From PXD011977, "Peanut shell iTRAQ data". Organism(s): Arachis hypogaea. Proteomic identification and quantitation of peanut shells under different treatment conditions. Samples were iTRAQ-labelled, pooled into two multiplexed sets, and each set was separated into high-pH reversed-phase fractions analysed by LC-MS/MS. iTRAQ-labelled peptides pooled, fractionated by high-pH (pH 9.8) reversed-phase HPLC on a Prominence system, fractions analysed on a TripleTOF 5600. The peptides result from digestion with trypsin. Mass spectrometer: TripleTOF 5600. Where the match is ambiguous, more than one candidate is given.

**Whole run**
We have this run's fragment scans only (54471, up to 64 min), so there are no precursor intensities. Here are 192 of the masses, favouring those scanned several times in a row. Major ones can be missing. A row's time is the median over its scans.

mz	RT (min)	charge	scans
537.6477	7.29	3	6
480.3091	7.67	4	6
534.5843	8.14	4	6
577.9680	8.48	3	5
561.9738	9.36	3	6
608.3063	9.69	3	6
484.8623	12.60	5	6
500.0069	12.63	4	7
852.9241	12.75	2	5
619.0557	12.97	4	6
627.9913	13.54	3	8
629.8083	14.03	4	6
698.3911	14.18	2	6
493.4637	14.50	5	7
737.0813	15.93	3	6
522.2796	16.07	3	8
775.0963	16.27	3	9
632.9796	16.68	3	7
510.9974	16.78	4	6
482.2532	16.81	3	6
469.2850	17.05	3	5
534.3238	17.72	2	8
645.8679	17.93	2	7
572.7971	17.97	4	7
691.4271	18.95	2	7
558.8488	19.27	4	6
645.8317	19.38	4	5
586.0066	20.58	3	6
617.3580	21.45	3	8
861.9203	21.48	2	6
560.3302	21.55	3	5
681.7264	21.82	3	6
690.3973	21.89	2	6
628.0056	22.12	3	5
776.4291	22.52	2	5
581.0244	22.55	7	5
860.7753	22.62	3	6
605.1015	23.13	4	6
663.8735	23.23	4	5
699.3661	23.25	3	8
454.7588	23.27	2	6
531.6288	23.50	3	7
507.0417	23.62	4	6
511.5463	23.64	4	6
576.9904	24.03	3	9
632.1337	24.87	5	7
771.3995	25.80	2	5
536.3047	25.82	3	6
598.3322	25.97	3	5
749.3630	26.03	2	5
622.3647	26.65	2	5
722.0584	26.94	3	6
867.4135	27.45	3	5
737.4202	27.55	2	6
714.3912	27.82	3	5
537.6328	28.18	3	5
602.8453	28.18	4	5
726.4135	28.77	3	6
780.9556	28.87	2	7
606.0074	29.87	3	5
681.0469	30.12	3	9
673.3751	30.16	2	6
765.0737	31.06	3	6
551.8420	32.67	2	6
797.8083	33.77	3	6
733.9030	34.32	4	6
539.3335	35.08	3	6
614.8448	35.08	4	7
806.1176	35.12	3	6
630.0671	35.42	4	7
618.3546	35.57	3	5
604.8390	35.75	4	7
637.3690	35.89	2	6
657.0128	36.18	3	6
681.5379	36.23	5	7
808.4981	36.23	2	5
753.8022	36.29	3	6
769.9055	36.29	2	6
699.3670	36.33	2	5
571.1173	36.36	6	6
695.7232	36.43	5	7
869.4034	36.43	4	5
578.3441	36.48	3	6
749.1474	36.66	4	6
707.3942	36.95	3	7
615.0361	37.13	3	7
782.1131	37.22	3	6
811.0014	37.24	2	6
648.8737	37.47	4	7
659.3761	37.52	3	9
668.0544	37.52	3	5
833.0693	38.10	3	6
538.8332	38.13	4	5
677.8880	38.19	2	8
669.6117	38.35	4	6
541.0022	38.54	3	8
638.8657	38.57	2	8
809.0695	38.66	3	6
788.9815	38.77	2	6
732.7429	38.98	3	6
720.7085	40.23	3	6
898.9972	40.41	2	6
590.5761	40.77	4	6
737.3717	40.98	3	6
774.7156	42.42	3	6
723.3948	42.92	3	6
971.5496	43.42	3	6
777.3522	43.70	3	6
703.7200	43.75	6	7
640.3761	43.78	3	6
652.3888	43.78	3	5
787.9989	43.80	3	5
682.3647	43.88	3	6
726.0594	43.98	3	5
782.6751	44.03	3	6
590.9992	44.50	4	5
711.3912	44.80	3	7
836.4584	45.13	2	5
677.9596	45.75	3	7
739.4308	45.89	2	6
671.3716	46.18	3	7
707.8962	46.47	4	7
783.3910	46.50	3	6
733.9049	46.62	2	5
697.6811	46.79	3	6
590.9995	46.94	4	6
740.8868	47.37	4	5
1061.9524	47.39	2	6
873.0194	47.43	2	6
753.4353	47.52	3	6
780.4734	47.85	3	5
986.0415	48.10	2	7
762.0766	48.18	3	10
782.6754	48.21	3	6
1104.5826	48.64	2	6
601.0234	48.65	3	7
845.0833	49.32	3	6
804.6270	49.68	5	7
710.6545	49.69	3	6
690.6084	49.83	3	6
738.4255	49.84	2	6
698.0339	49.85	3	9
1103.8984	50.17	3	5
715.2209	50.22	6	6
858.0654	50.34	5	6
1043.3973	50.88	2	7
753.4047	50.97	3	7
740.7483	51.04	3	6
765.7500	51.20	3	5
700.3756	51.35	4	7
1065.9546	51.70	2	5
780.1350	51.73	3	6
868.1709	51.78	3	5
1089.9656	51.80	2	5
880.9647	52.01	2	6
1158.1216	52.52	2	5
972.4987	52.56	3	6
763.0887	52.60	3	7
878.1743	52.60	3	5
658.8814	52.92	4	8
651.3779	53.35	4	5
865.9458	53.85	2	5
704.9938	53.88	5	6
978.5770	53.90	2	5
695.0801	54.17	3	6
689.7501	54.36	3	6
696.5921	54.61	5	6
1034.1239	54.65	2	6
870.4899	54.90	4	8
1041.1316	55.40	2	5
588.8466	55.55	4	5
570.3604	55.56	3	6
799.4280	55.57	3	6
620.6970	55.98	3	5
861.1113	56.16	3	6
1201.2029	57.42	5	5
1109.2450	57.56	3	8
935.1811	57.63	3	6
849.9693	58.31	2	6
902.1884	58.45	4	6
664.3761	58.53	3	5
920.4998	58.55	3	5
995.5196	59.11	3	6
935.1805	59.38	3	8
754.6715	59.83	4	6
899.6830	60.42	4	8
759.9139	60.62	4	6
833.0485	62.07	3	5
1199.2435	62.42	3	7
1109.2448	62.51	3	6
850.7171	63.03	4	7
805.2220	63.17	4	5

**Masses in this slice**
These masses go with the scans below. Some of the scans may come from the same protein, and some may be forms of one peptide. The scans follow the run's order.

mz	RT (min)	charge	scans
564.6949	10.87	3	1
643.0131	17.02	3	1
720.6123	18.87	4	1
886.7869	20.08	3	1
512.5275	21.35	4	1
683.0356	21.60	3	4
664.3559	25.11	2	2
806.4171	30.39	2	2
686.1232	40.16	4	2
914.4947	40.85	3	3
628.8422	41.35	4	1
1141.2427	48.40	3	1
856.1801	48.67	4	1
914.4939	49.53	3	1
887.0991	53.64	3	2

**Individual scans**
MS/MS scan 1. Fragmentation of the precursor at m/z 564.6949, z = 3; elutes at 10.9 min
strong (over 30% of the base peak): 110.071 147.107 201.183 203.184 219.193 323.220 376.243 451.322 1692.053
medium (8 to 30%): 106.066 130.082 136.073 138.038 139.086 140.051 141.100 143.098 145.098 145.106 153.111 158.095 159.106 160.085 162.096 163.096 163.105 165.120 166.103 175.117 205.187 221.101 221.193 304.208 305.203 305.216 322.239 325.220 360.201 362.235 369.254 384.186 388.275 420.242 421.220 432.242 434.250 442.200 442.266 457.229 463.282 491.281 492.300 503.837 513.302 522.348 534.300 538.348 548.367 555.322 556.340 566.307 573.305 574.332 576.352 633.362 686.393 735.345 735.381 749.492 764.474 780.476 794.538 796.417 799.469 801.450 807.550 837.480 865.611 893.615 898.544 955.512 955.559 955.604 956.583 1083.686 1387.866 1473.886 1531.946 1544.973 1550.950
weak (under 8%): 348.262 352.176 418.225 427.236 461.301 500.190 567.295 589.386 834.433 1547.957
Possible sequences:
1) (+304.21)-K(+304.21)GVLIVNNAR 0.90
Source protein: Formate dehydrogenase, mitochondrial (Ahy_A05g022553, A0A444Z225)
Matched peaks: 158.095 (y1-17) | 175.117 (y1) | 360.201 (y3) | 369.254 (b1^2) | 503.837 (b4^2) | 573.305 (y5) | 686.393 (y6) | 794.538 (b2) | 799.469 (y7) | 865.611 (a3) | 893.615 (b3) | 898.544 (y8) | 955.559 (y9) | 1692.053 (precursor)

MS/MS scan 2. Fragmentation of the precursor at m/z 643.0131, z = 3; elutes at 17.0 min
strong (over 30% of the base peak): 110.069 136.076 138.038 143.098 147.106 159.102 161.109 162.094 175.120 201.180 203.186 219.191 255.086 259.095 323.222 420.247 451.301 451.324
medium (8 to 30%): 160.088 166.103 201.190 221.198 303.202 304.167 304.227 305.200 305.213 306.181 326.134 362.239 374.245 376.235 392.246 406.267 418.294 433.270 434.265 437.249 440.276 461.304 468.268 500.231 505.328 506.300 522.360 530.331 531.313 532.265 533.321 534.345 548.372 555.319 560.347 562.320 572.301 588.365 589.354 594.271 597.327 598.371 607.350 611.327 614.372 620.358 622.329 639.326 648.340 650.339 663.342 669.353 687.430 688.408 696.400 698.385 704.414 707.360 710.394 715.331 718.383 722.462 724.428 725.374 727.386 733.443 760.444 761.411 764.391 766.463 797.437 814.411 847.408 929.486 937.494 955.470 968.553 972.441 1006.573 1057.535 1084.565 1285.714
Possible sequences: no peptide assigned

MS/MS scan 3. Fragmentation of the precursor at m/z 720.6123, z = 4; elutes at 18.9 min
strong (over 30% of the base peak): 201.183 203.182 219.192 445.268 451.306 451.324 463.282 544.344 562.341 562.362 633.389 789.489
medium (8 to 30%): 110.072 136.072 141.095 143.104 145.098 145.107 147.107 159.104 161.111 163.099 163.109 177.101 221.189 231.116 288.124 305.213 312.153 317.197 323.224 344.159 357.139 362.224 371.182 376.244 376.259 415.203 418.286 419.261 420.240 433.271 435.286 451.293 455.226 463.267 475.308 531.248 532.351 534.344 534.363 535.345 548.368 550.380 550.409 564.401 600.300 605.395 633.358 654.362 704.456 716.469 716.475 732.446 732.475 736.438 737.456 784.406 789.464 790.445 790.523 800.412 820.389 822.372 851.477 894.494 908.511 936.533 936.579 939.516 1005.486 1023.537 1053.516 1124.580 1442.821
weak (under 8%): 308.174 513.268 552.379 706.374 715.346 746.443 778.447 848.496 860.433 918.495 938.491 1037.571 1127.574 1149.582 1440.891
Possible sequences:
1) (+304.21)-ASVPSGDSSGMYEAVELRDGDK(+304.21) at M+1 0.80
2) something unlisted 0.20
Source protein: phosphopyruvate hydratase (Ahy_A07g031090, A0A445C2U0), if the peptide is right
Matched peaks: 305.213 (tag ion) | 376.244 (b1) | 435.286 (a2) | 445.268 (b2-18) | 451.324 (y1) | 463.282 (b2) | 534.363 (a3) | 544.344 (b3-18) | 562.341 (b3) | 746.443 (b5) | 894.494 (y5) | 918.495 (b7) | 1149.582 (b10)

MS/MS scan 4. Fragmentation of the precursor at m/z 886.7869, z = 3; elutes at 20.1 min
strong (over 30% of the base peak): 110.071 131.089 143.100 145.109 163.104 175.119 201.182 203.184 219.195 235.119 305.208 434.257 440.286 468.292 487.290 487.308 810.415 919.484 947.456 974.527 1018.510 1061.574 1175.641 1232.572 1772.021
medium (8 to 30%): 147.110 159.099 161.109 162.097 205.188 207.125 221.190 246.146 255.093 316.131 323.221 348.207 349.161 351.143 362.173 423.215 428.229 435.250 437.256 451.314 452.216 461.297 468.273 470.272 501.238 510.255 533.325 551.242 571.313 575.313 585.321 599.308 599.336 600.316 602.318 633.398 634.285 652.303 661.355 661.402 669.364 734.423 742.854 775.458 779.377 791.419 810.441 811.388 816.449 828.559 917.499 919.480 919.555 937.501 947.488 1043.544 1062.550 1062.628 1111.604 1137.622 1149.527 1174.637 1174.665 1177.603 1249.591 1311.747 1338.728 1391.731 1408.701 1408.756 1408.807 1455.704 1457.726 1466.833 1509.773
Possible sequences:
1) (+304.21)-YMPNHAMTPHISGTTIDAQLR 0.99
Source protein: Formate dehydrogenase, mitochondrial (Ahy_A05g022553, A0A444Z225)
Matched peaks: 110.071 (immonium H) | 175.119 (y1) | 349.161 (internal PNH) | 440.286 (a1) | 468.273 (b1) | 470.272 (y4-17) | 487.290 (y4) | 501.238 (b6-17^2) | 571.313 (a2) | 599.308 (b2) | 602.318 (y5) | 742.854 (b10^2) | 810.415 (b4) | 816.449 (y7) | 917.499 (y8) | 947.456 (b5) | 974.527 (y9) | 1018.510 (b6) | 1043.544 (y10-18) | 1061.574 (y10) | 1149.527 (b7) | 1174.637 (y11) | 1232.572 (b8-18) | 1391.731 (y13-17) | 1408.756 (y13) | 1509.773 (y14)

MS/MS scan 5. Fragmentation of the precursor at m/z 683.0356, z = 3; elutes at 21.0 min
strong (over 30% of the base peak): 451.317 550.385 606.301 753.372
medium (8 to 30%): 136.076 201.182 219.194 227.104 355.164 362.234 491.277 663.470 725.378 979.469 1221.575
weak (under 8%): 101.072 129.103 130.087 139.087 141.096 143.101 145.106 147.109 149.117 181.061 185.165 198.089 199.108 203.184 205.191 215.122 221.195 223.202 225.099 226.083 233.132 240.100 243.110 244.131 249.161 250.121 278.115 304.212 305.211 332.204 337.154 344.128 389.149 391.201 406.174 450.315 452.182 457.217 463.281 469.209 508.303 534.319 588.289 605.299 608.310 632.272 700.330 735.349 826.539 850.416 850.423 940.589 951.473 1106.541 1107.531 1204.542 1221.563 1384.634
Possible sequences:
1) (+304.21)-GEDFPEQNYIVK(+304.21) 0.99
Source protein: Formate dehydrogenase, mitochondrial (Ahy_A05g022553, A0A444Z225)
Matched peaks: 101.072 (immonium Q) | 136.076 (immonium Y) | 199.108 (internal PE-28) | 227.104 (internal PE) | 243.110 (internal QN) | 250.121 (internal NY-28) | 278.115 (internal NY) | 305.211 (tag ion) | 337.154 (internal PEQ-18) | 355.164 (internal PEQ) | 362.234 (b1) | 391.201 (internal NYI) | 406.174 (internal QNY) | 451.317 (y1) | 463.281 (a2) | 491.277 (b2) | 550.385 (y2) | 588.289 (b3-18) | 606.301 (b3) | 632.272 (internal PEQNY) | 663.470 (y3) | 725.378 (a4) | 735.349 (b4-18) | 753.372 (b4) | 826.539 (y4) | 850.423 (b5) | 940.589 (y5) | 951.473 (a6) | 979.469 (b6) | 1107.531 (b7) | 1204.542 (b8-17) | 1221.563 (b8) | 1384.634 (b9)

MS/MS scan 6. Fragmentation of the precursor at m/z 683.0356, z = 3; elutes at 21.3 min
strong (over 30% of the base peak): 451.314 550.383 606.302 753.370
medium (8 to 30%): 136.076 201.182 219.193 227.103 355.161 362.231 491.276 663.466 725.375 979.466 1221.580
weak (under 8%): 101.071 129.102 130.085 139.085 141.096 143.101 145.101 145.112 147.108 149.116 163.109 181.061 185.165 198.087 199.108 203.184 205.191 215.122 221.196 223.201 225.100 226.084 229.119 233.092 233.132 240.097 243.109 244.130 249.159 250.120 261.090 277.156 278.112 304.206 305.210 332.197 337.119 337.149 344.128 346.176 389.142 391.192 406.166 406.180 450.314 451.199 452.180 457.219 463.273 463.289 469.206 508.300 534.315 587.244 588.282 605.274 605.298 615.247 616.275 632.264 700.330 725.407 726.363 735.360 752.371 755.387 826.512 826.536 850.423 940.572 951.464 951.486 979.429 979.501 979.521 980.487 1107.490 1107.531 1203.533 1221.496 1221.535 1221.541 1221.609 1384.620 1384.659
The same precursor as scan 5 and at about the same time. Shared peaks include scan 5's b7, b8, b9, y1, y2, y3, y4 and y5.
Possible sequences:
1) (+304.21)-GEDFPEQNYIVK(+304.21) 0.99
Source protein: Formate dehydrogenase, mitochondrial (Ahy_A05g022553, A0A444Z225)
Matched peaks: 101.071 (immonium Q) | 136.076 (immonium Y) | 199.108 (internal PE-28) | 227.103 (internal PE) | 243.109 (internal QN) | 249.159 (internal YI-28) | 250.120 (internal NY-28) | 277.156 (internal YI) | 278.112 (internal NY) | 305.210 (tag ion) | 337.149 (internal PEQ-18) | 355.161 (internal PEQ) | 362.231 (b1) | 451.314 (y1) | 463.289 (a2) | 469.206 (internal PEQN) | 491.276 (b2) | 550.383 (y2) | 588.282 (b3-18) | 606.302 (b3) | 632.264 (internal PEQNY) | 663.466 (y3) | 725.375 (a4) | 735.360 (b4-18) | 753.370 (b4) | 826.536 (y4) | 850.423 (b5) | 940.572 (y5) | 951.464 (a6) | 979.466 (b6) | 1107.531 (b7) | 1221.580 (b8) | 1384.620 (b9)

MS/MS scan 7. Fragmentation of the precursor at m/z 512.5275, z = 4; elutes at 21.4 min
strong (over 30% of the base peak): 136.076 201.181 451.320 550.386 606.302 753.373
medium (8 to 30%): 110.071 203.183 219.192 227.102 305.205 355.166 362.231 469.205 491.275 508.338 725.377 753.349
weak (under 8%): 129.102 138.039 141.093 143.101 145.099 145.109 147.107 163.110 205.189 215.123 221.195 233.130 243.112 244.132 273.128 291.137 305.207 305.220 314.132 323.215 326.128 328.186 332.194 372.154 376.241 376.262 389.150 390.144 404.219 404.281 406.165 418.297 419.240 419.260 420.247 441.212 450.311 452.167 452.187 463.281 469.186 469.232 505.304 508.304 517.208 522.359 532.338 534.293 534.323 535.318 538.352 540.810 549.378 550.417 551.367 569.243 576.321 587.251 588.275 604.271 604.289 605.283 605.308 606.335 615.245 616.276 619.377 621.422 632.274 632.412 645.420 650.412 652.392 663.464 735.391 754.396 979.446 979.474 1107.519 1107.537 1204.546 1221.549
The same neutral mass as scan 5, in a different charge state and at about the same time. Recurring here: that scan's b3, b4, b6, b7, b8, y1, y2 and y3.
Possible sequences:
1) (+304.21)-GEDFPEQNYIVK(+304.21) 0.99
Source protein: Formate dehydrogenase, mitochondrial (Ahy_A05g022553, A0A444Z225)
Matched peaks: 136.076 (immonium Y) | 227.102 (internal PE) | 362.231 (b1) | 451.320 (y1) | 463.281 (a2) | 469.205 (internal PEQN) | 491.275 (b2) | 550.386 (y2) | 606.302 (b3) | 663.464 (y3) | 725.377 (a4) | 753.373 (b4) | 979.474 (b6) | 1107.519 (b7) | 1204.546 (b8-17) | 1221.549 (b8)

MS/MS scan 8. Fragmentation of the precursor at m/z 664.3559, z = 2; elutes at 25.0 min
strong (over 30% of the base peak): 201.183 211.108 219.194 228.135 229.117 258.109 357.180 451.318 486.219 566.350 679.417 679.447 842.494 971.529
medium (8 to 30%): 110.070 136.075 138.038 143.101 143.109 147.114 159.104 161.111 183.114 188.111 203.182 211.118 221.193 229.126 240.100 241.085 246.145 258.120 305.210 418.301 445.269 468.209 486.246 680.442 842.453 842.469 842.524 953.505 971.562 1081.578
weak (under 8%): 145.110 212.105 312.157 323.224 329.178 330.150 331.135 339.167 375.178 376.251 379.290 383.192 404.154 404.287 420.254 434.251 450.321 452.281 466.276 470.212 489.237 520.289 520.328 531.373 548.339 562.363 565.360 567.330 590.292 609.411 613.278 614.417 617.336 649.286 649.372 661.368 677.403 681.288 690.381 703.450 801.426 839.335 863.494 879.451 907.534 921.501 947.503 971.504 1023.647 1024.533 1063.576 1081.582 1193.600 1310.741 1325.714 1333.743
Possible sequences:
1) (+42.01)-SVQEYLDK(+304.21) 0.99
Source protein: phosphopyruvate hydratase (Ahy_A07g031090, A0A445C2U0)
Matched peaks: 136.075 (immonium Y) | 211.108 (b2-18) | 229.117 (b2) | 305.210 (tag ion) | 329.178 (a3) | 339.167 (b3-18) | 357.180 (b3) | 451.318 (y1) | 468.209 (b4-18) | 486.219 (b4) | 548.339 (y2-18) | 566.350 (y2) | 649.286 (b5) | 679.417 (y3) | 842.494 (y4) | 971.529 (y5) | 1081.582 (y6-18)

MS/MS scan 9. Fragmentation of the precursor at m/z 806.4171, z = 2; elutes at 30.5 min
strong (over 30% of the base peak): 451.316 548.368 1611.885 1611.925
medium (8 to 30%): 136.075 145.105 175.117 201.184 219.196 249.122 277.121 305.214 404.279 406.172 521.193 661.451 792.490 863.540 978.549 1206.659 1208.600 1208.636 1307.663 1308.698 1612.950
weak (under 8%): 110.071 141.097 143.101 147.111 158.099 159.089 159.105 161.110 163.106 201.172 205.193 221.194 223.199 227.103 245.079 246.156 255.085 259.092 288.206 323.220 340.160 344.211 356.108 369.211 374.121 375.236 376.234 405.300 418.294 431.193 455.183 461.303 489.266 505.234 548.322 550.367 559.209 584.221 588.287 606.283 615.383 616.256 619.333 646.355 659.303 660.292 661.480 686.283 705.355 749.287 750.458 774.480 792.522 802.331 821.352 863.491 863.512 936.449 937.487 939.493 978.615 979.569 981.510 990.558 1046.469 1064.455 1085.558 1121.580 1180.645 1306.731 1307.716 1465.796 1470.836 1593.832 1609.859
Possible sequences:
1) FEEDLDAMLPK(+304.21) 0.99
Source protein: Formate dehydrogenase, mitochondrial (Ahy_A05g022553, A0A444Z225)
Matched peaks: 249.122 (a2) | 277.121 (b2) | 431.193 (internal LDAM) | 451.316 (y1) | 521.193 (b4) | 548.368 (y2) | 616.256 (b5-18) | 661.451 (y3) | 749.287 (b6) | 774.480 (y4-18) | 792.490 (y4) | 802.331 (b7-18) | 863.540 (y5) | 978.549 (y6) | 1046.469 (b9-18) | 1064.455 (b9) | 1206.659 (y8)

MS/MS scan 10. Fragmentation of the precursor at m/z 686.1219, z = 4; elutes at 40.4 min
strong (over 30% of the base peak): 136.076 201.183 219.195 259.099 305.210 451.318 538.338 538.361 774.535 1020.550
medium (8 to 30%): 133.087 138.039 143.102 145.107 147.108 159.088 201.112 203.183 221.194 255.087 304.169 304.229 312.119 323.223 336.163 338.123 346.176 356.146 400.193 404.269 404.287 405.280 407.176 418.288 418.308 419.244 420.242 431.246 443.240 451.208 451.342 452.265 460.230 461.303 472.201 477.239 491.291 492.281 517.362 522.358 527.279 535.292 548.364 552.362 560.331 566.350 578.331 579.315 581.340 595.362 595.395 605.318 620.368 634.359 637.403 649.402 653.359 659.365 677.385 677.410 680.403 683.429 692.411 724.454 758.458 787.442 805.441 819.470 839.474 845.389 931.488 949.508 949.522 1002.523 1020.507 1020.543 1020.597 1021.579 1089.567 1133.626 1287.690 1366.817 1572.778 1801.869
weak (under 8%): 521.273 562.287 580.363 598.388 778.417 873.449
Possible sequences:
1) (+304.21)-WSVQSGAIATAYISYDSVSK(+304.21) 0.99
Source protein: Legume lectin domain-containing protein (Ahy_A07g036504, A0A445CGB9)
Matched peaks: 136.076 (immonium Y) | 305.210 (tag ion) | 420.242 (y5^2) | 451.318 (y1) | 491.291 (b1) | 578.331 (b2) | 649.402 (a3) | 677.385 (b3) | 724.454 (y4) | 787.442 (b4-18) | 805.441 (b4) | 839.474 (y5) | 931.488 (b6-18) | 949.508 (b6) | 1002.523 (y6) | 1020.543 (b7) | 1089.567 (y7) | 1133.626 (b8) | 1287.690 (b10-18)

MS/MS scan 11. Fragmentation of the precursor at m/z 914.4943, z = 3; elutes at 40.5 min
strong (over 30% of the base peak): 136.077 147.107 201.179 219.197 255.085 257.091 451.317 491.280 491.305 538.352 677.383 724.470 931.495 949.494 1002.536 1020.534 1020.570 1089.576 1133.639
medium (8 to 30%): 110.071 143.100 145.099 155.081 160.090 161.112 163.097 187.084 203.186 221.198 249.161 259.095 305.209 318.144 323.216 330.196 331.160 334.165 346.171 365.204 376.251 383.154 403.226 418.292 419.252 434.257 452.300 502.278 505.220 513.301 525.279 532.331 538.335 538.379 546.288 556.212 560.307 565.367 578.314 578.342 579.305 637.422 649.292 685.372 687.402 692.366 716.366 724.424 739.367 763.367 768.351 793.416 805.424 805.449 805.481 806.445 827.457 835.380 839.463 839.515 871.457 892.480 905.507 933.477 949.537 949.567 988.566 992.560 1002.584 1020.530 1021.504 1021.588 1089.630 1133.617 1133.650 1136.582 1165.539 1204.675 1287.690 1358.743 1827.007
The same neutral mass as scan 10, at another charge and at about the same time. Shared peaks include that scan's b4, b6, b7, b8, y1, y5, y6 and y7.
Possible sequences:
1) (+304.21)-WSVQSGAIATAYISYDSVSK(+304.21) 0.99
Source protein: Legume lectin domain-containing protein (Ahy_A07g036504, A0A445CGB9)
Matched peaks: 136.077 (immonium Y) | 305.209 (tag ion) | 451.317 (y1) | 538.352 (y2) | 560.307 (b2-18) | 578.314 (b2) | 637.422 (y3) | 677.383 (b3) | 805.449 (b4) | 839.463 (y5) | 892.480 (b5) | 931.495 (b6-18) | 949.494 (b6) | 1002.536 (y6) | 1020.534 (b7) | 1089.576 (y7) | 1133.617 (b8) | 1204.675 (b9) | 1287.690 (b10-18) | 1358.743 (b11-18)

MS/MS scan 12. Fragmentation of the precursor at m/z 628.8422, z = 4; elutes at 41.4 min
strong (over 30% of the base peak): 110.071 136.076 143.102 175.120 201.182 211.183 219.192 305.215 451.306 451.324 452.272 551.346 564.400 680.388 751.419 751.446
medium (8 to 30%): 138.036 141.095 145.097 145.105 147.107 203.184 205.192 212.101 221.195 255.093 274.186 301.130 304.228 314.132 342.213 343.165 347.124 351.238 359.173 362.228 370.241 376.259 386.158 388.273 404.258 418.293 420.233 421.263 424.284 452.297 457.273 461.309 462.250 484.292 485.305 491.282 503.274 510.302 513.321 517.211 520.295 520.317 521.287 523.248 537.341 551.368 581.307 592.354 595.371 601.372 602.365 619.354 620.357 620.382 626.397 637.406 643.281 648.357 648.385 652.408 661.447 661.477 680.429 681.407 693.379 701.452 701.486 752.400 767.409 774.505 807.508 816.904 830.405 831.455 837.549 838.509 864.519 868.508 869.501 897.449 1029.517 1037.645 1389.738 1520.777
Possible sequences:
1) (+304.21)-FVEALQMGTETYHHLK(+304.21) 0.99
Source protein: phosphopyruvate hydratase (Ahy_A07g031090, A0A445C2U0)
Matched peaks: 110.071 (immonium H) | 136.076 (immonium Y) | 274.186 (y2-17^2) | 351.238 (y3^2) | 424.284 (a1) | 451.324 (y1) | 452.272 (b1) | 551.346 (b2) | 564.400 (y2) | 652.408 (a3) | 680.388 (b3) | 701.452 (y3) | 751.419 (b4) | 838.509 (y4) | 864.519 (b5) | 897.449 (b13-18^2) | 1389.738 (y9) | 1520.777 (y10)

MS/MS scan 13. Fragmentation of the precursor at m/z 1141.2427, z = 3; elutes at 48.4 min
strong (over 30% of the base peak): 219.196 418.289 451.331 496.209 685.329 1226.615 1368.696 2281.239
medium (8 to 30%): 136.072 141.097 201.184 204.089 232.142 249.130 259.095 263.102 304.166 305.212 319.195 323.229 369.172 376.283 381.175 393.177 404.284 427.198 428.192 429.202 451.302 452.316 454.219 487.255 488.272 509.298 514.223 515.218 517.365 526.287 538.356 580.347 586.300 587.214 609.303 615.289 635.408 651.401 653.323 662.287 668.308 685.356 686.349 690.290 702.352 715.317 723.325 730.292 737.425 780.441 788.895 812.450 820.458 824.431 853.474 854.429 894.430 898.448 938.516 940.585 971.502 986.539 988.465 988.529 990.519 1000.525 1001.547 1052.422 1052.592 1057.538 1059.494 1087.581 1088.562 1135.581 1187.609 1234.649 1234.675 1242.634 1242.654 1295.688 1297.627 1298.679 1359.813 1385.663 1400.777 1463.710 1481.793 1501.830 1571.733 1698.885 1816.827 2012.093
Possible sequences:
1) (+304.21)-ISSNNSNNVGDGLAFFIAAPETTIPPGSNGR 0.60
2) something unlisted 0.40
Source protein: Legume lectin domain-containing protein (Ahy_A07g036504, A0A445CGB9), if the peptide is right
Matched peaks: 232.142 (y2) | 418.289 (b1) | 820.458 (b5) | 971.502 (y19-17^2) | 1057.538 (y21-17^2) | 1135.581 (b8) | 1234.649 (b9) | 1463.710 (b12)

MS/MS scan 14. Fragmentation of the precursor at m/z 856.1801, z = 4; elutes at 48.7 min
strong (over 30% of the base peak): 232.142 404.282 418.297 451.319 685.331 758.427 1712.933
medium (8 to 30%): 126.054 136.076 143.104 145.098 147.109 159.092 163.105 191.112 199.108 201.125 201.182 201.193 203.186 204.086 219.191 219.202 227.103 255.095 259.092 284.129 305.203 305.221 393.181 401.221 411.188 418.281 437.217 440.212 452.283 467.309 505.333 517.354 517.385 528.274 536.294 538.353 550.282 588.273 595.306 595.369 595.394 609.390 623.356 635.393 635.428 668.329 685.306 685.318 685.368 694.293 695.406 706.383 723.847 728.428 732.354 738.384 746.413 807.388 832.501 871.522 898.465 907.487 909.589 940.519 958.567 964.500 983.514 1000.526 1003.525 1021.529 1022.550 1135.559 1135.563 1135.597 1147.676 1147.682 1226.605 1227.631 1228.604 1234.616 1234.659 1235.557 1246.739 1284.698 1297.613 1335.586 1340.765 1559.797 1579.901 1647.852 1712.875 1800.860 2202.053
Possible sequences:
1) (+304.21)-ISSNNSNNVGDGLAFFIAAPETTIPPGSNGR 0.90
Source protein: Legume lectin domain-containing protein (Ahy_A07g036504, A0A445CGB9)
Matched peaks: 232.142 (y2) | 418.297 (b1) | 505.333 (b2) | 898.465 (y9) | 907.487 (b6) | 1003.525 (b7-18) | 1021.529 (b7) | 1135.563 (b8) | 1135.597 (y23-17^2) | 1234.616 (b9) | 1559.797 (b13-17) | 1647.852 (b14)

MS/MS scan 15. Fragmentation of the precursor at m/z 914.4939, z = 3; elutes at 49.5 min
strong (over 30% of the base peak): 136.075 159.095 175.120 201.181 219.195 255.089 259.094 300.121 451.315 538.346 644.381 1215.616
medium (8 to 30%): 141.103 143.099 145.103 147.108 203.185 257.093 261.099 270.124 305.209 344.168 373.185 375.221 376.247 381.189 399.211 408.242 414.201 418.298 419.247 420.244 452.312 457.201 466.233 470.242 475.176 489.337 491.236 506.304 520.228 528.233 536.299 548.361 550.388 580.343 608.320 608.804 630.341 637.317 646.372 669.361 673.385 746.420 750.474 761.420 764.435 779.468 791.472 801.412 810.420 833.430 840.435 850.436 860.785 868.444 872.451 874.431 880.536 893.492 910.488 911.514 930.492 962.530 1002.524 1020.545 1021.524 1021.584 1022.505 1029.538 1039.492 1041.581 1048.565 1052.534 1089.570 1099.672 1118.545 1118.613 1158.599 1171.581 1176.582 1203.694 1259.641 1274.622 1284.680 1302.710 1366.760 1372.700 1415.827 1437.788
The same precursor as scan 11, but 9 min later. The peaks in common include that scan's b7, y1, y2, y6 and y7.
Possible sequences:
1) (+304.21)-WSVQSGAIATAYISYDSVSK(+304.21) 0.90
Source protein: Legume lectin domain-containing protein (Ahy_A07g036504, A0A445CGB9)
Matched peaks: 136.075 (immonium Y) | 159.095 (immonium W) | 305.209 (tag ion) | 420.244 (y5^2) | 451.315 (y1) | 538.346 (y2) | 1002.524 (y6) | 1020.545 (b7) | 1089.570 (y7)

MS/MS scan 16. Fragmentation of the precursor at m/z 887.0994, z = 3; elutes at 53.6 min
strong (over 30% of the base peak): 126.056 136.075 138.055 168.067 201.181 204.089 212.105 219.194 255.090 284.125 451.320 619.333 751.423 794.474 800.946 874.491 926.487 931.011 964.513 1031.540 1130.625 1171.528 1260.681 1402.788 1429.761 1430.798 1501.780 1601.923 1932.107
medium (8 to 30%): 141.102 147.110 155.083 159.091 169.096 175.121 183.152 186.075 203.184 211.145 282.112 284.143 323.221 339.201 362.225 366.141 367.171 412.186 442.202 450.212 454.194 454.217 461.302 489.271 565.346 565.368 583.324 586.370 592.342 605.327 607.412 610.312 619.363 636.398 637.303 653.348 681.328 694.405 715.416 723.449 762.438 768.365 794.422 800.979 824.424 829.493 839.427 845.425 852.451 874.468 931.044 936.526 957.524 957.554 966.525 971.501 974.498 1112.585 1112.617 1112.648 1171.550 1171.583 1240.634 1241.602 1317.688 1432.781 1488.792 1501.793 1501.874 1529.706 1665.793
Possible sequences:
1) (+304.21)-GNEYASMNPNFVGC(+57.02)VEGALGIR 0.90
Source protein: Formate dehydrogenase, mitochondrial (Ahy_A05g022553, A0A444Z225)
Matched peaks: 136.075 (immonium Y) | 175.121 (y1) | 586.370 (y6) | 605.327 (b3) | 715.416 (y7) | 839.427 (b5) | 974.498 (y9) | 1031.540 (y10) | 1112.585 (y11-18) | 1130.625 (y11) | 1171.528 (b8) | 1488.792 (y14) | 1529.706 (b11)

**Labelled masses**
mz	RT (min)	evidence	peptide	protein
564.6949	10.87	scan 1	(+304.21)-K(+304.21)GVLIVNNAR	Formate dehydrogenase, mitochondrial (A0A444Z225)
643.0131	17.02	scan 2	unknown	-
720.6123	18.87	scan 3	(+304.21)-ASVPSGDSSGMYEAVELRDGDK(+304.21) at M+1 (uncertain)	phosphopyruvate hydratase (A0A445C2U0), if the peptide is right
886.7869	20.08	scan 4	(+304.21)-YMPNHAMTPHISGTTIDAQLR	Formate dehydrogenase, mitochondrial (A0A444Z225)
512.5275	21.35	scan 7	(+304.21)-GEDFPEQNYIVK(+304.21)	Formate dehydrogenase, mitochondrial (A0A444Z225)
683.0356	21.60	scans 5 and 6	(+304.21)-GEDFPEQNYIVK(+304.21)	Formate dehydrogenase, mitochondrial (A0A444Z225)
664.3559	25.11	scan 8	(+42.01)-SVQEYLDK(+304.21)	phosphopyruvate hydratase (A0A445C2U0)
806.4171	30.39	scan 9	FEEDLDAMLPK(+304.21)	Formate dehydrogenase, mitochondrial (A0A444Z225)
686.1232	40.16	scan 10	(+304.21)-WSVQSGAIATAYISYDSVSK(+304.21)	Legume lectin domain-containing protein (A0A445CGB9)
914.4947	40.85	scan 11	(+304.21)-WSVQSGAIATAYISYDSVSK(+304.21)	Legume lectin domain-containing protein (A0A445CGB9)
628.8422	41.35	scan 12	(+304.21)-FVEALQMGTETYHHLK(+304.21)	phosphopyruvate hydratase (A0A445C2U0)
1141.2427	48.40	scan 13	(+304.21)-ISSNNSNNVGDGLAFFIAAPETTIPPGSNGR (uncertain)	Legume lectin domain-containing protein (A0A445CGB9), if the peptide is right
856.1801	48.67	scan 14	(+304.21)-ISSNNSNNVGDGLAFFIAAPETTIPPGSNGR	Legume lectin domain-containing protein (A0A445CGB9)
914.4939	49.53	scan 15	(+304.21)-WSVQSGAIATAYISYDSVSK(+304.21)	Legume lectin domain-containing protein (A0A445CGB9)
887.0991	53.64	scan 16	(+304.21)-GNEYASMNPNFVGC(+57.02)VEGALGIR	Formate dehydrogenase, mitochondrial (A0A444Z225)

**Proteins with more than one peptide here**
- Scans 1, 4, 5, 6, 7, 9 and 16: 5 peptides of Formate dehydrogenase, mitochondrial (Ahy_A05g022553, A0A444Z225). These scans cover residues 44-65, 242-252, 280-289, 328-348 and 363-374 of its 383 residues.
- Scans 8 and 12: 2 peptides of phosphopyruvate hydratase (Ahy_A07g031090, A0A445C2U0). These scans cover residues 2-9 and 240-255 of its 500 residues. Scan 3 may belong here too.
- Scans 10, 11, 14 and 15: 2 peptides of Legume lectin domain-containing protein (Ahy_A07g036504, A0A445CGB9). These scans cover residues 78-108 and 158-177 of its 239 residues. Scan 13 may belong here too.